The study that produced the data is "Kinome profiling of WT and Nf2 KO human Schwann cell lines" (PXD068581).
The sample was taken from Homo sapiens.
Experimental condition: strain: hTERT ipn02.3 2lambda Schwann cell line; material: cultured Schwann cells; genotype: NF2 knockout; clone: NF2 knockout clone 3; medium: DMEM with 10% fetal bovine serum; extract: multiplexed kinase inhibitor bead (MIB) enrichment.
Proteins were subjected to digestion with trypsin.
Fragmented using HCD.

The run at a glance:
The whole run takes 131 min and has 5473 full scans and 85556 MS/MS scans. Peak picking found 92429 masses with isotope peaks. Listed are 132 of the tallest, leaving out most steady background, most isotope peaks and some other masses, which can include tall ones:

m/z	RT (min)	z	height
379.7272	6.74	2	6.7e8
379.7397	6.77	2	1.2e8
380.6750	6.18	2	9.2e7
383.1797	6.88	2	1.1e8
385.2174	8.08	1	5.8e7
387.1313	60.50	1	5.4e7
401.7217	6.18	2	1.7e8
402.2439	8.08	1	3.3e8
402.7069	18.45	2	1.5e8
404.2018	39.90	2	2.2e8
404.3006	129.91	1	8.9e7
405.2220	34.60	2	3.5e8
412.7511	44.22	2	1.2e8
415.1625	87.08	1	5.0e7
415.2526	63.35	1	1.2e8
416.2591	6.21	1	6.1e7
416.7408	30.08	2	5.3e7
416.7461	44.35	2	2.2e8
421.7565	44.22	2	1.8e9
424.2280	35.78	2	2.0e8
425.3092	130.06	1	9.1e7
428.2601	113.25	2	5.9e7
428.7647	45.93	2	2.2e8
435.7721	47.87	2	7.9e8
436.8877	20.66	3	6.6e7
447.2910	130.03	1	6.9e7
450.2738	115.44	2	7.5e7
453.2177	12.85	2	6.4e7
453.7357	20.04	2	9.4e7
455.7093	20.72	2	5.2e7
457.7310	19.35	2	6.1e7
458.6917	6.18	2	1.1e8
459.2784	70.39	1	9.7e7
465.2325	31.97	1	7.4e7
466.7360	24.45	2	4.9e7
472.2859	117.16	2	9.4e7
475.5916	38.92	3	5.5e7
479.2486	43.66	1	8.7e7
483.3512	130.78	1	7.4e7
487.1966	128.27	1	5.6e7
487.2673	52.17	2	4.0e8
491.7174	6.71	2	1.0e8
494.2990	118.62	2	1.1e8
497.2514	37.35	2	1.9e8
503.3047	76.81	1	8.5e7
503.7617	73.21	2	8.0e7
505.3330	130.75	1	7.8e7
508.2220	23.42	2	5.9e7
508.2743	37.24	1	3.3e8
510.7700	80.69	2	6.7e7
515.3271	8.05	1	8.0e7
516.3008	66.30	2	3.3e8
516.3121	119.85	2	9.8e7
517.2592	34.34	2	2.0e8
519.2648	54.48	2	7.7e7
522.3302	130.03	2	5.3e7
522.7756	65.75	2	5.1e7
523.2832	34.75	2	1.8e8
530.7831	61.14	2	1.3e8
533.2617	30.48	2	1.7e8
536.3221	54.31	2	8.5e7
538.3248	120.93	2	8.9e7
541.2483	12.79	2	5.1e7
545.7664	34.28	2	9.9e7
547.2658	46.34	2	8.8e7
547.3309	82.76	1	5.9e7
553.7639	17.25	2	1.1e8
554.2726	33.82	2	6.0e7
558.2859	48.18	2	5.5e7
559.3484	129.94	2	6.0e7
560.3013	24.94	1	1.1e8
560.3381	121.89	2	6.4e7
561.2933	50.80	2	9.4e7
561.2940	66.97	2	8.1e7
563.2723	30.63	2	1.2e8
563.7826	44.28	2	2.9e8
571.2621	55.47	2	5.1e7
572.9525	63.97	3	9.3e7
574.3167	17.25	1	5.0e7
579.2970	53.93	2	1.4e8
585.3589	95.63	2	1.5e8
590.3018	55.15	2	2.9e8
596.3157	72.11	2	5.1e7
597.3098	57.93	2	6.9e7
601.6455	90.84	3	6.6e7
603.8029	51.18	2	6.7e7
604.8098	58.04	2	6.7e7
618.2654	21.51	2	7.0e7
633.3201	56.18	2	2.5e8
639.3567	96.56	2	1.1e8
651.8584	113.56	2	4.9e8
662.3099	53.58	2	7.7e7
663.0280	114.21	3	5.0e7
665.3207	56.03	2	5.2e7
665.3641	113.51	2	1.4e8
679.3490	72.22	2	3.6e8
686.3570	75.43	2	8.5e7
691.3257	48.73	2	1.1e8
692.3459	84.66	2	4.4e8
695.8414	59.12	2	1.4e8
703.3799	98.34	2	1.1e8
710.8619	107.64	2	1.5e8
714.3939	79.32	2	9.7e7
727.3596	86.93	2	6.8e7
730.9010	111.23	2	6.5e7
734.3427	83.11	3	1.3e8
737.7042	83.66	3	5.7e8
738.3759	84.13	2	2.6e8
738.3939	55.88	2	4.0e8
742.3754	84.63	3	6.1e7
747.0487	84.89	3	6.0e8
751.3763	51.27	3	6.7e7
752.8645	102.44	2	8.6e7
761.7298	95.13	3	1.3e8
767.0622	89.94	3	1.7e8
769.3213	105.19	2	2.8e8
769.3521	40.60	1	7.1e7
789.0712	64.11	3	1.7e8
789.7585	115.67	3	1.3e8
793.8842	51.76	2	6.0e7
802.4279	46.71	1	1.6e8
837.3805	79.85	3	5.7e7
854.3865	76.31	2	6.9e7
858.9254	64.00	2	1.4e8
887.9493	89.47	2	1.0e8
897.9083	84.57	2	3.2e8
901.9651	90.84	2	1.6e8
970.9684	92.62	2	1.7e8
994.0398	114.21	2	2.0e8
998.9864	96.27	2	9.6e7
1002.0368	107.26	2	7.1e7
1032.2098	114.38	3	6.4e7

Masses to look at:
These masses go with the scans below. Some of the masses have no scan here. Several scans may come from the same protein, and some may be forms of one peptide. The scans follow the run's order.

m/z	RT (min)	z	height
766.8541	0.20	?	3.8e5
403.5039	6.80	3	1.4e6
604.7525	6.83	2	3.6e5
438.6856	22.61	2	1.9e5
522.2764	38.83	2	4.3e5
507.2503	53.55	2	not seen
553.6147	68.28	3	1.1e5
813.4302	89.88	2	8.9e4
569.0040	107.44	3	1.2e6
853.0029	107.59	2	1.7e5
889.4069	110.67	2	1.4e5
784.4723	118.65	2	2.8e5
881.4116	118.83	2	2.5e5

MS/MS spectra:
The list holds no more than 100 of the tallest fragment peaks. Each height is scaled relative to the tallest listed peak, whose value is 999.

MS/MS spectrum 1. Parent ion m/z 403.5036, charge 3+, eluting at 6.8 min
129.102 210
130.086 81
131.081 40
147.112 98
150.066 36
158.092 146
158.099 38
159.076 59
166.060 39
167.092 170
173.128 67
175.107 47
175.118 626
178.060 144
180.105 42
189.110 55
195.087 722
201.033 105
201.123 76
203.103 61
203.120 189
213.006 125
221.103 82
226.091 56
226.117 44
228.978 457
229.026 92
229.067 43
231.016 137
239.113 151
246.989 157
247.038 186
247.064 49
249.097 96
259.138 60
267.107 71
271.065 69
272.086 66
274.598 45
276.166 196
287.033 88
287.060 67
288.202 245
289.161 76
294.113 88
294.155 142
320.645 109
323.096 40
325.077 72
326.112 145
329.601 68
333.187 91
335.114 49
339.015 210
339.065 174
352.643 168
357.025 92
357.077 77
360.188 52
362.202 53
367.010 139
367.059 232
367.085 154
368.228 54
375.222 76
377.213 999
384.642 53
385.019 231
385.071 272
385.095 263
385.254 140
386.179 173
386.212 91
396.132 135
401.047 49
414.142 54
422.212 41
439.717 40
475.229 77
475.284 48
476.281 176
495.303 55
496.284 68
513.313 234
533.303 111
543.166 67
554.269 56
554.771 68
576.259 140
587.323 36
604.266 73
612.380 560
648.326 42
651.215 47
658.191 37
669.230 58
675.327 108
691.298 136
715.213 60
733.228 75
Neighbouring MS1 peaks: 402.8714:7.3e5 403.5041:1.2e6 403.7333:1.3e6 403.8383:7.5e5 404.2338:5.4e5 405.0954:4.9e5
Peptide call: EHM(ox)M(ox)DGVTTR
Confidence: confident
From: Protein kinase C alpha type (PRKCA, P17252)
Marked peaks:
m/z 377.213: y_3
m/z 175.118: y_1
m/z 276.166: y_2
m/z 476.281: y_4
m/z 239.113: a_2
m/z 158.092: y_1-NH3
m/z 396.132: b_3-H2O
m/z 533.303: y_5
m/z 249.097: b_2-H2O
m/z 733.228: b_6
m/z 267.107: b_2
m/z 329.601: b_5-H2O++
m/z 543.166: b_4-H2O
m/z 272.086: b_4-H2O++
m/z 259.138: y_2-NH3
m/z 715.213: b_6-H2O
m/z 669.230: b_6-CH4SO
m/z 189.110: y_3++
m/z 414.142: b_3
m/z 360.188: y_3-NH3
m/z 180.105: y_3-H2O++
m/z 648.326: y_6
m/z 658.191: b_5-H2O

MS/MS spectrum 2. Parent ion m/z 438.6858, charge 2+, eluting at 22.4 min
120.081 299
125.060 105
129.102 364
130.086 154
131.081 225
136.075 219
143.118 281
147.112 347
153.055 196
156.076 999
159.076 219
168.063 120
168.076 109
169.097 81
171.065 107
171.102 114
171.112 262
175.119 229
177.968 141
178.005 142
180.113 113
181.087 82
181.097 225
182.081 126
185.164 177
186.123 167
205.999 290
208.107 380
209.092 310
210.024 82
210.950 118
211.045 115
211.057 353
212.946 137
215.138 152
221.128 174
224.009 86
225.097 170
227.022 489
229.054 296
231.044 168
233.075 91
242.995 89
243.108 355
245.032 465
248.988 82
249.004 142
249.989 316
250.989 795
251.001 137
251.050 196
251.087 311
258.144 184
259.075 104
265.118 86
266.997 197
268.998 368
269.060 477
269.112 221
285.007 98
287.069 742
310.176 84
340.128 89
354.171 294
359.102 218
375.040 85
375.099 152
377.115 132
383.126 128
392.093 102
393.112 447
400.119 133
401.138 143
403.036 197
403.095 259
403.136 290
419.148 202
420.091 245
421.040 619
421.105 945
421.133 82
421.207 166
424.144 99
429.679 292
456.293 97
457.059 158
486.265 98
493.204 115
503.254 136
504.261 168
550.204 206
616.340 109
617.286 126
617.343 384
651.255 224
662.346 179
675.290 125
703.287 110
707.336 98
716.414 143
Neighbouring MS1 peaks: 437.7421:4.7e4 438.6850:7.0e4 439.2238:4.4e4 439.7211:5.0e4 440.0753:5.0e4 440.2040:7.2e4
Peptide call: QPTFC(cam)SH
Confidence: confident
From: Protein kinase C alpha type (PRKCA, P17252) (or a close relative)
Marked peaks:
m/z 156.076: y_1
m/z 208.107: b_2-H2O
m/z 243.108: y_2
m/z 209.092: b_2-NH3
m/z 120.081: immonium F
m/z 429.679: parent-H2O++
m/z 403.136: y_3
m/z 651.255: y_5
m/z 550.204: y_4
m/z 225.097: y_2-H2O
m/z 703.287: b_6-H2O

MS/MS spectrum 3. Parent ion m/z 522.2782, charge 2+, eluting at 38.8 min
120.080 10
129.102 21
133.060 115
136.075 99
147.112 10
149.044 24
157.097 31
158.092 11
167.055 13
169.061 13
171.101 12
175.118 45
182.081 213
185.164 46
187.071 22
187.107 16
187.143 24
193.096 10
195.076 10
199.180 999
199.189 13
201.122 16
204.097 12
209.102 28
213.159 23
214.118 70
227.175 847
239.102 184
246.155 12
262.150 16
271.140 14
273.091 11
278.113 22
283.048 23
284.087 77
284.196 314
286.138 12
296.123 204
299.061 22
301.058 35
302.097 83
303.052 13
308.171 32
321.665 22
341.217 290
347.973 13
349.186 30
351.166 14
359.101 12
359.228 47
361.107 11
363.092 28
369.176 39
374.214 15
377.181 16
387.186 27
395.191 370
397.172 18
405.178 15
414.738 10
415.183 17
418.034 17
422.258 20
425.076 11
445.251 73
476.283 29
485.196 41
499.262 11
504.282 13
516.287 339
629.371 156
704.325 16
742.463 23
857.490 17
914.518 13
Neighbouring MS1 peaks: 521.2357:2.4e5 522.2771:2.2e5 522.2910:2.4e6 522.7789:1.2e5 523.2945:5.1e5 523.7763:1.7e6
Peptide call: EGDLIAAQAR
Confidence: confident
From: Prelamin-A/C (LMNA, P02545)
Marked peaks:
m/z 516.287: y_5
m/z 629.371: y_6
m/z 302.097: b_3
m/z 284.087: b_3-H2O
m/z 445.251: y_4
m/z 175.118: y_1
m/z 387.186: a_4
m/z 742.463: y_7
m/z 187.071: b_2
m/z 397.172: b_4-H2O
m/z 857.490: y_8
m/z 415.183: b_4
m/z 374.214: y_3
m/z 169.061: b_2-H2O
m/z 246.155: y_2
m/z 499.262: y_5-NH3
m/z 158.092: y_1-NH3

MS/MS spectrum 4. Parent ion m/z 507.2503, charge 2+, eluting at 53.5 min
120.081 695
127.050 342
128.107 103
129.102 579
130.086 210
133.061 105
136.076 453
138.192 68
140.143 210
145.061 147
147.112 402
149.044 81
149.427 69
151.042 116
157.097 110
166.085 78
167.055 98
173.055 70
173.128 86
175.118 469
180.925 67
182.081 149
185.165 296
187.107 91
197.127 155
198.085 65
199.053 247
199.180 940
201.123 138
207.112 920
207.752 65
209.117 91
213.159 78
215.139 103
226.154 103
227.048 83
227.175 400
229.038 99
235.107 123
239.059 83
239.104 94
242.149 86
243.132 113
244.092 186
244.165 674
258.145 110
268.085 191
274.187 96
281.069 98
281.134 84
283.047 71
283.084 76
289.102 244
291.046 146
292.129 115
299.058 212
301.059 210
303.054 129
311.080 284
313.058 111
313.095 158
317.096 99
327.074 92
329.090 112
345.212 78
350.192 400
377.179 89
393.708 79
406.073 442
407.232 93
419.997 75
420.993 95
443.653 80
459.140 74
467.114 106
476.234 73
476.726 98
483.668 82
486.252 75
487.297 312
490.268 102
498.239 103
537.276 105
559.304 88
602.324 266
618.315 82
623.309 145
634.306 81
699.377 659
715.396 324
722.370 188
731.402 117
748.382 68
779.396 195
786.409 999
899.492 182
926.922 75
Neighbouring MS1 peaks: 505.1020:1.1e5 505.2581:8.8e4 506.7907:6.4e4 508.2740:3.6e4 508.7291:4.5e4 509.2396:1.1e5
Peptide call: SFGVSELM(ox)K
Confidence: leaning
From: Protein kinase C alpha type (PRKCA, P17252), if the peptide is right
Marked peaks:
m/z 207.112: a_2
m/z 120.081: immonium F
m/z 129.102: y_1-H2O
m/z 147.112: y_1
m/z 715.396: y_7-CH4SO
m/z 130.086: y_1-NH3
m/z 779.396: y_7
m/z 722.370: y_6
m/z 623.309: y_5
m/z 235.107: b_2
m/z 292.129: b_3
m/z 407.232: y_3
m/z 559.304: y_5-CH4SO

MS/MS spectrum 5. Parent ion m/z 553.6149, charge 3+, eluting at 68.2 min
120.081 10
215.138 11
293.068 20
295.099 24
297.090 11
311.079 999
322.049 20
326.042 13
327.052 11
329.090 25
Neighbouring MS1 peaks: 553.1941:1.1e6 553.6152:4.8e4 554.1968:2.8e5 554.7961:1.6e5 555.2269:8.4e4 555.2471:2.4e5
Peptide call: none found

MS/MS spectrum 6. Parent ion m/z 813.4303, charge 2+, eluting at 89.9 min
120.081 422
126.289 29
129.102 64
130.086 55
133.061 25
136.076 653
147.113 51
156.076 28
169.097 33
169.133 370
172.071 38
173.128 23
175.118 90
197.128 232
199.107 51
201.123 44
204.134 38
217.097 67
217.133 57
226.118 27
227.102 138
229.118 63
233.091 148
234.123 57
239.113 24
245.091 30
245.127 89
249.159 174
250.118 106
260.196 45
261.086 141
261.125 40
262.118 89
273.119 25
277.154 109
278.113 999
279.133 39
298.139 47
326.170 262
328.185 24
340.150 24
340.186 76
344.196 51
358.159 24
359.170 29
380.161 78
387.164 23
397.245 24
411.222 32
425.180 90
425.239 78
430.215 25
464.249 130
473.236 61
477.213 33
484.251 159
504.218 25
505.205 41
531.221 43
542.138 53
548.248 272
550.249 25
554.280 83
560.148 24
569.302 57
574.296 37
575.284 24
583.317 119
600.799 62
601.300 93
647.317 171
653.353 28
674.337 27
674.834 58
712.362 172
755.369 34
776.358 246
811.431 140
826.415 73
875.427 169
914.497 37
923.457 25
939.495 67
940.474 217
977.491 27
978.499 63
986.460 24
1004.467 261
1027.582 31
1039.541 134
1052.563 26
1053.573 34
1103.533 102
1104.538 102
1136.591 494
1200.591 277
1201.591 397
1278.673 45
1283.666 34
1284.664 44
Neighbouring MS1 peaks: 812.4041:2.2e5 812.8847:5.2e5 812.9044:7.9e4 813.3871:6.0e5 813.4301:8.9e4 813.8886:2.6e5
Peptide call: YIAPEIIAYQPYGK
Confidence: fairly confident
From: Protein kinase C alpha type (PRKCA, P17252) (or a close relative)
Marked peaks:
m/z 136.076: immonium Y
m/z 249.159: a_2
m/z 464.249: y_4
m/z 277.154: b_2
m/z 826.415: y_7
m/z 939.495: y_8
m/z 129.102: y_1-H2O
m/z 130.086: y_1-NH3
m/z 147.113: y_1
m/z 1278.673: y_11
m/z 204.134: y_2
m/z 1053.573: y_9 M+1
m/z 755.369: y_6
m/z 1052.563: y_9
m/z 575.284: y_5-NH3

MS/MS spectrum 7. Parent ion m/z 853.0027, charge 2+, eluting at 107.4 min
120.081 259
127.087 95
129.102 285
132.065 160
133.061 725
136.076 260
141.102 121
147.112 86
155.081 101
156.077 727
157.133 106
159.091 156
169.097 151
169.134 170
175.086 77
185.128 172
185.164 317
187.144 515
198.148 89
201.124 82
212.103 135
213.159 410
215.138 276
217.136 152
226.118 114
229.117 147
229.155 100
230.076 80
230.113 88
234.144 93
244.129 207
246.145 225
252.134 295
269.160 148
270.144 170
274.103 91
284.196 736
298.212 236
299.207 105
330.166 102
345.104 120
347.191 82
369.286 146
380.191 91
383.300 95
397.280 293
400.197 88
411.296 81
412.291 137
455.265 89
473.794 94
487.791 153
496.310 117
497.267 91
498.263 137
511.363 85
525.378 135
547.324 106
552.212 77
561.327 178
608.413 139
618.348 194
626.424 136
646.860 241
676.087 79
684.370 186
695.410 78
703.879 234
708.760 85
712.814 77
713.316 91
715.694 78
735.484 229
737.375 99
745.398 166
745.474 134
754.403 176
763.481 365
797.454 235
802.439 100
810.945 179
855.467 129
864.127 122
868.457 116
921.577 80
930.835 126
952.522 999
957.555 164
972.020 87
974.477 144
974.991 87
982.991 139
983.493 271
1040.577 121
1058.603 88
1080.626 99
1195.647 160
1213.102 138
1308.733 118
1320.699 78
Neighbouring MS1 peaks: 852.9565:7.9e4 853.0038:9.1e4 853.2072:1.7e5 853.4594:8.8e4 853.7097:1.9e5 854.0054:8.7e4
Peptide call: VLALLDKPPFLTQLH
Confidence: confident
From: Protein kinase C alpha type (PRKCA, P17252)
Marked peaks:
m/z 952.522: y_8
m/z 284.196: b_3
m/z 156.077: y_1
m/z 213.159: b_2
m/z 185.164: a_2
m/z 397.280: b_4
m/z 120.081: immonium F
m/z 298.212: int(LAL)
m/z 684.370: int(PPFLTQ)
m/z 1195.647: y_10
m/z 269.160: y_2
m/z 369.286: a_4
m/z 498.263: y_4
m/z 855.467: y_7
m/z 1308.733: y_11
m/z 1080.626: y_9
m/z 380.191: y_3-NH3
m/z 455.265: int(PPFL)
m/z 411.296: int(LALL)

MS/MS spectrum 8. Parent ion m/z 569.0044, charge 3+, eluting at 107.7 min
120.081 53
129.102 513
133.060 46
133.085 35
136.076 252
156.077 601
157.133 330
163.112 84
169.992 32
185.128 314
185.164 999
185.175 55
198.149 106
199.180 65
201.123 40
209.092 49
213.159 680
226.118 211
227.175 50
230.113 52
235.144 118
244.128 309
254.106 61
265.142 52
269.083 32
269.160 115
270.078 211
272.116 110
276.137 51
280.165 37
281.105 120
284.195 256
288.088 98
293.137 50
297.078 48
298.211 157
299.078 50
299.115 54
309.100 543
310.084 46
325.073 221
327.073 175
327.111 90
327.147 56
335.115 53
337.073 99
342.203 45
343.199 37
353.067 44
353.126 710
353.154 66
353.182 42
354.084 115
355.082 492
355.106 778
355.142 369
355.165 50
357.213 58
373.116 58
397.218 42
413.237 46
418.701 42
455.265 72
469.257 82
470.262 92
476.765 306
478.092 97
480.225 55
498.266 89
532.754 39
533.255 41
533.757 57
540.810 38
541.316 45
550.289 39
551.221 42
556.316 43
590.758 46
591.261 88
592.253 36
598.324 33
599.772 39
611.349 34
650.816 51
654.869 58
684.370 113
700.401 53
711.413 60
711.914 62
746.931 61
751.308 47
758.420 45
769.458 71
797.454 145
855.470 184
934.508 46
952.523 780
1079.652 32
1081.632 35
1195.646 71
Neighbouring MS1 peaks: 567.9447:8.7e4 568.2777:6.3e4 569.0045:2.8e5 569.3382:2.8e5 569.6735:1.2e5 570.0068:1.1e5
Same neutral mass as scan 7, at another charge and at about the same time. Recurring here: that scan's b_2, b_3, y_1, y_2, y_4, y_7, y_8 and y_10.
Peptide call: VLALLDKPPFLTQLH
Confidence: confident
From: Protein kinase C alpha type (PRKCA, P17252)
Marked peaks:
m/z 185.164: a_2
m/z 952.523: y_8
m/z 213.159: b_2
m/z 156.077: y_1
m/z 476.765: y_8++
m/z 284.195: b_3
m/z 855.470: y_7
m/z 298.211: int(LAL)
m/z 269.160: y_2
m/z 684.370: int(PPFLTQ)
m/z 498.266: y_4
m/z 455.265: int(PPFL)
m/z 1195.646: y_10
m/z 711.914: y_12++ M+1
m/z 746.931: y_13++
m/z 711.413: y_12++
m/z 654.869: y_11++
m/z 357.213: int(LDK)
m/z 120.081: immonium F
m/z 700.401: int(PFLTQL)
m/z 934.508: y_8-H2O
m/z 413.237: int(ALLD)
m/z 758.420: y_6
m/z 342.203: int(LLD)
m/z 541.316: y_9++ M+1
m/z 556.316: int(PPFLT)
m/z 397.218: y_3
m/z 540.810: y_9++
m/z 343.199: int(LTQ)
m/z 611.349: y_5
m/z 598.324: y_10++

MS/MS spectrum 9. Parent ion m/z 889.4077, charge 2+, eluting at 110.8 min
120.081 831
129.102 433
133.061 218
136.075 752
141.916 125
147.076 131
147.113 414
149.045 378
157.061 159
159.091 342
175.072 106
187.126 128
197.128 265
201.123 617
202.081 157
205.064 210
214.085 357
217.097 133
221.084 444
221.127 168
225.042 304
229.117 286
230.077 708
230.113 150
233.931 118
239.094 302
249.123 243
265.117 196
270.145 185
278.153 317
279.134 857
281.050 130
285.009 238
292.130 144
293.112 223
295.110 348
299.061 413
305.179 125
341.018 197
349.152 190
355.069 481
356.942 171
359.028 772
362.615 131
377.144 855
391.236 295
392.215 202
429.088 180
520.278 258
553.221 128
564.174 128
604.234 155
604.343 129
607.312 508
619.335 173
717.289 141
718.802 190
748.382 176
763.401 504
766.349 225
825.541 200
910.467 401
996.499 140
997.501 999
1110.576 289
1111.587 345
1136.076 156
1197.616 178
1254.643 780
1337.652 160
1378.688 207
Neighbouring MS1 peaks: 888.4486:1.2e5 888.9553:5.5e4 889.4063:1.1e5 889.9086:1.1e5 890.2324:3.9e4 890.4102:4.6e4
Peptide call: NDFM(ox)GSLSFGVSELMK
Confidence: confident
From: Protein kinase C alpha type (PRKCA, P17252)
Marked peaks:
m/z 997.501: y_9
m/z 377.144: b_3
m/z 120.081: immonium F
m/z 1254.643: y_12
m/z 230.077: b_2
m/z 607.312: y_5
m/z 763.401: y_7
m/z 129.102: y_1-H2O
m/z 147.113: y_1
m/z 910.467: y_8
m/z 1111.587: y_10 M+1
m/z 278.153: y_2
m/z 391.236: y_3
m/z 1110.576: y_10
m/z 520.278: y_4
m/z 349.152: a_3
m/z 1197.616: y_11
m/z 202.081: a_2
m/z 604.234: b_6-CH4SO
m/z 292.130: int(SFG)
m/z 564.174: b_5-NH3

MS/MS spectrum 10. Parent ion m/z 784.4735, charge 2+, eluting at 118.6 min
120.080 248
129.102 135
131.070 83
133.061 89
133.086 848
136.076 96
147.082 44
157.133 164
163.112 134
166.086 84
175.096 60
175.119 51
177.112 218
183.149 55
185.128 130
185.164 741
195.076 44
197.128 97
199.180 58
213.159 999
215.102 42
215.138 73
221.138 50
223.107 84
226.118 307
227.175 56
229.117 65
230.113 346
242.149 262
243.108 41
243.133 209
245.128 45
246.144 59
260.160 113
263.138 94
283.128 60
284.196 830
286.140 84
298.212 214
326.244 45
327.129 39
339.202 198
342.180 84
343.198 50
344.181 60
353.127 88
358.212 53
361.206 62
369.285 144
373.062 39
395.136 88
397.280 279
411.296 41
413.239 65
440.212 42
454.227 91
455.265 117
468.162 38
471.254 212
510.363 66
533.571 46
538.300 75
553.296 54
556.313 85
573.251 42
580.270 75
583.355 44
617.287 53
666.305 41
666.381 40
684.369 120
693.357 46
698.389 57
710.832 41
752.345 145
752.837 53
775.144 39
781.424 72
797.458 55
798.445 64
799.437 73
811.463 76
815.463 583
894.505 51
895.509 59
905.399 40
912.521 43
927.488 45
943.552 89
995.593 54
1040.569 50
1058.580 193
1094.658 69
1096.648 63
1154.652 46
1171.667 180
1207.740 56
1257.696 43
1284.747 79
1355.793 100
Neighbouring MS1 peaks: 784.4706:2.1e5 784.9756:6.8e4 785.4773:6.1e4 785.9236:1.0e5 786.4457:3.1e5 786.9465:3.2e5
Against scan 7, the neutral mass is about 137.06 Da lighter. Shared peaks include scan 7's b_2, b_3 and b_4. Shifted by that mass: that scan's y_4 to 361.206 (y_3 here), y_8 to 815.463 (y_7 here), y_9 to 943.552 (y_8 here), y_10 to 1058.580 (y_9 here), y_11 to 1171.667 (y_10 here).
Peptide call: VLALLDKPPFLTQL
Confidence: confident
From: Protein kinase C alpha type (PRKCA, P17252)
Marked peaks:
m/z 213.159: b_2
m/z 284.196: b_3
m/z 185.164: a_2
m/z 815.463: y_7
m/z 230.113: int(TQ)
m/z 397.280: b_4
m/z 242.149: y_2-H2O
m/z 120.080: immonium F
m/z 298.212: int(LAL)
m/z 243.133: y_2-NH3
m/z 1058.580: y_9
m/z 1171.667: y_10
m/z 157.133: int(LA-CO)
m/z 369.285: a_4
m/z 185.128: int(LA)
m/z 684.369: int(PPFLTQ)
m/z 455.265: int(PPFL)
m/z 260.160: y_2
m/z 1355.793: y_12
m/z 197.128: int(LT-H2O)
m/z 943.552: y_8
m/z 556.313: int(PPFLT)
m/z 342.180: int(PPF)
m/z 1284.747: y_11
m/z 215.138: int(LT)
m/z 1094.658: b_10
m/z 510.363: b_5
m/z 229.117: int(LD)
m/z 413.239: int(ALLD)
m/z 361.206: y_3
m/z 344.181: y_3-NH3
m/z 199.180: int(LL-CO)
m/z 227.175: int(LL)
m/z 1207.740: b_11
m/z 797.458: y_7-H2O
m/z 358.212: int(PFL)
m/z 343.198: y_3-H2O
m/z 1040.569: y_9-H2O
m/z 1154.652: y_10-NH3
m/z 245.128: int(PF)
m/z 411.296: int(LALL)

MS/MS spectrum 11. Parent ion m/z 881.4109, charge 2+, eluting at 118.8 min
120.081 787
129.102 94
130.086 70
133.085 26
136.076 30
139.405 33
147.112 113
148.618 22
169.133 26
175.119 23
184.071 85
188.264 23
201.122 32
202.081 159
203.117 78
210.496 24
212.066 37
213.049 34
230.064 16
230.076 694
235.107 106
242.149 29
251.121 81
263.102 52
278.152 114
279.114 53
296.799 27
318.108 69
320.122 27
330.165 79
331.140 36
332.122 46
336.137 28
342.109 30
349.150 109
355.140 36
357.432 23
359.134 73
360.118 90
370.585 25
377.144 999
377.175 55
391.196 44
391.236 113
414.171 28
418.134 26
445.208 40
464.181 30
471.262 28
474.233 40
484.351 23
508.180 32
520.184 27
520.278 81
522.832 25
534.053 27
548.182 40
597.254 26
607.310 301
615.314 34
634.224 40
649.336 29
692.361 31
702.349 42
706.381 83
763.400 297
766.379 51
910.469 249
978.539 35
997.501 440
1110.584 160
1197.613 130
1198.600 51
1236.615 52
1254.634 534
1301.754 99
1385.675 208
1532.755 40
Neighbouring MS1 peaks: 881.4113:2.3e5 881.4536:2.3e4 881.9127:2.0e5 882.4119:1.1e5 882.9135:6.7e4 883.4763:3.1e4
Compared with scan 9, this peptide measures about 15.99 Da lighter. Shared peaks include scan 9's y_4, y_5, y_7, y_8, y_9, y_10, y_11 and y_12.
Peptide call: NDFMGSLSFGVSELMK
Confidence: confident
From: Protein kinase C alpha type (PRKCA, P17252)
Marked peaks:
m/z 377.144: b_3
m/z 120.081: immonium F
m/z 230.076: b_2
m/z 1254.634: y_12
m/z 997.501: y_9
m/z 607.310: y_5
m/z 763.400: y_7
m/z 910.469: y_8
m/z 1385.675: y_13
m/z 1110.584: y_10
m/z 202.081: a_2
m/z 1197.613: y_11
m/z 278.152: y_2
m/z 391.236: y_3
m/z 147.112: y_1
m/z 349.150: a_3
m/z 235.107: int(SF)
m/z 129.102: y_1-H2O
m/z 360.118: b_3-NH3
m/z 706.381: y_6
m/z 520.278: y_4
m/z 251.121: int(FM-CO)
m/z 330.165: int(SEL)
m/z 359.134: b_3-H2O
m/z 130.086: y_1-NH3
m/z 279.114: int(FM)
m/z 1236.615: y_12-H2O
m/z 263.102: int(DF)
m/z 391.196: int(SFGV)
m/z 548.182: b_5-NH3
m/z 1532.755: y_14
m/z 634.224: b_6-H2O
m/z 212.066: b_2-H2O
m/z 213.049: b_2-NH3
m/z 201.122: int(SL)
m/z 508.180: b_4
m/z 336.137: int(FMG)

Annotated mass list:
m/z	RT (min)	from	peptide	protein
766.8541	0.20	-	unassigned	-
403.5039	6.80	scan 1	EHM(ox)M(ox)DGVTTR	PRKCA
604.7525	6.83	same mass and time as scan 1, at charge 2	EHM(ox)M(ox)DGVTTR	PRKCA
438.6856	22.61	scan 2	QPTFC(cam)SH	PRKCA (or a close relative)
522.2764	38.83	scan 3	EGDLIAAQAR	LMNA
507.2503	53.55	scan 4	SFGVSELM(ox)K (uncertain)	PRKCA, if the peptide is right
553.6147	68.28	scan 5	unassigned	-
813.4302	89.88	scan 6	YIAPEIIAYQPYGK	PRKCA (or a close relative)
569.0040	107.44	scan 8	VLALLDKPPFLTQLH	PRKCA
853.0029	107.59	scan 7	VLALLDKPPFLTQLH	PRKCA
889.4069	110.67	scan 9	NDFM(ox)GSLSFGVSELMK	PRKCA
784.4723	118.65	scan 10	VLALLDKPPFLTQL	PRKCA
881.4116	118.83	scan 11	NDFMGSLSFGVSELMK	PRKCA

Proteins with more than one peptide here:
- Scans 1, 2, 6, 7, 8, 9, 10 and 11: 6 peptides of Protein kinase C alpha type (PRKCA, P17252). These scans cover residues 46-52, 253-268, 390-404, 487-496 and 504-517 of its 672 residues. 2 of the peptides could also come from a close relative. Scan 4 may belong here too.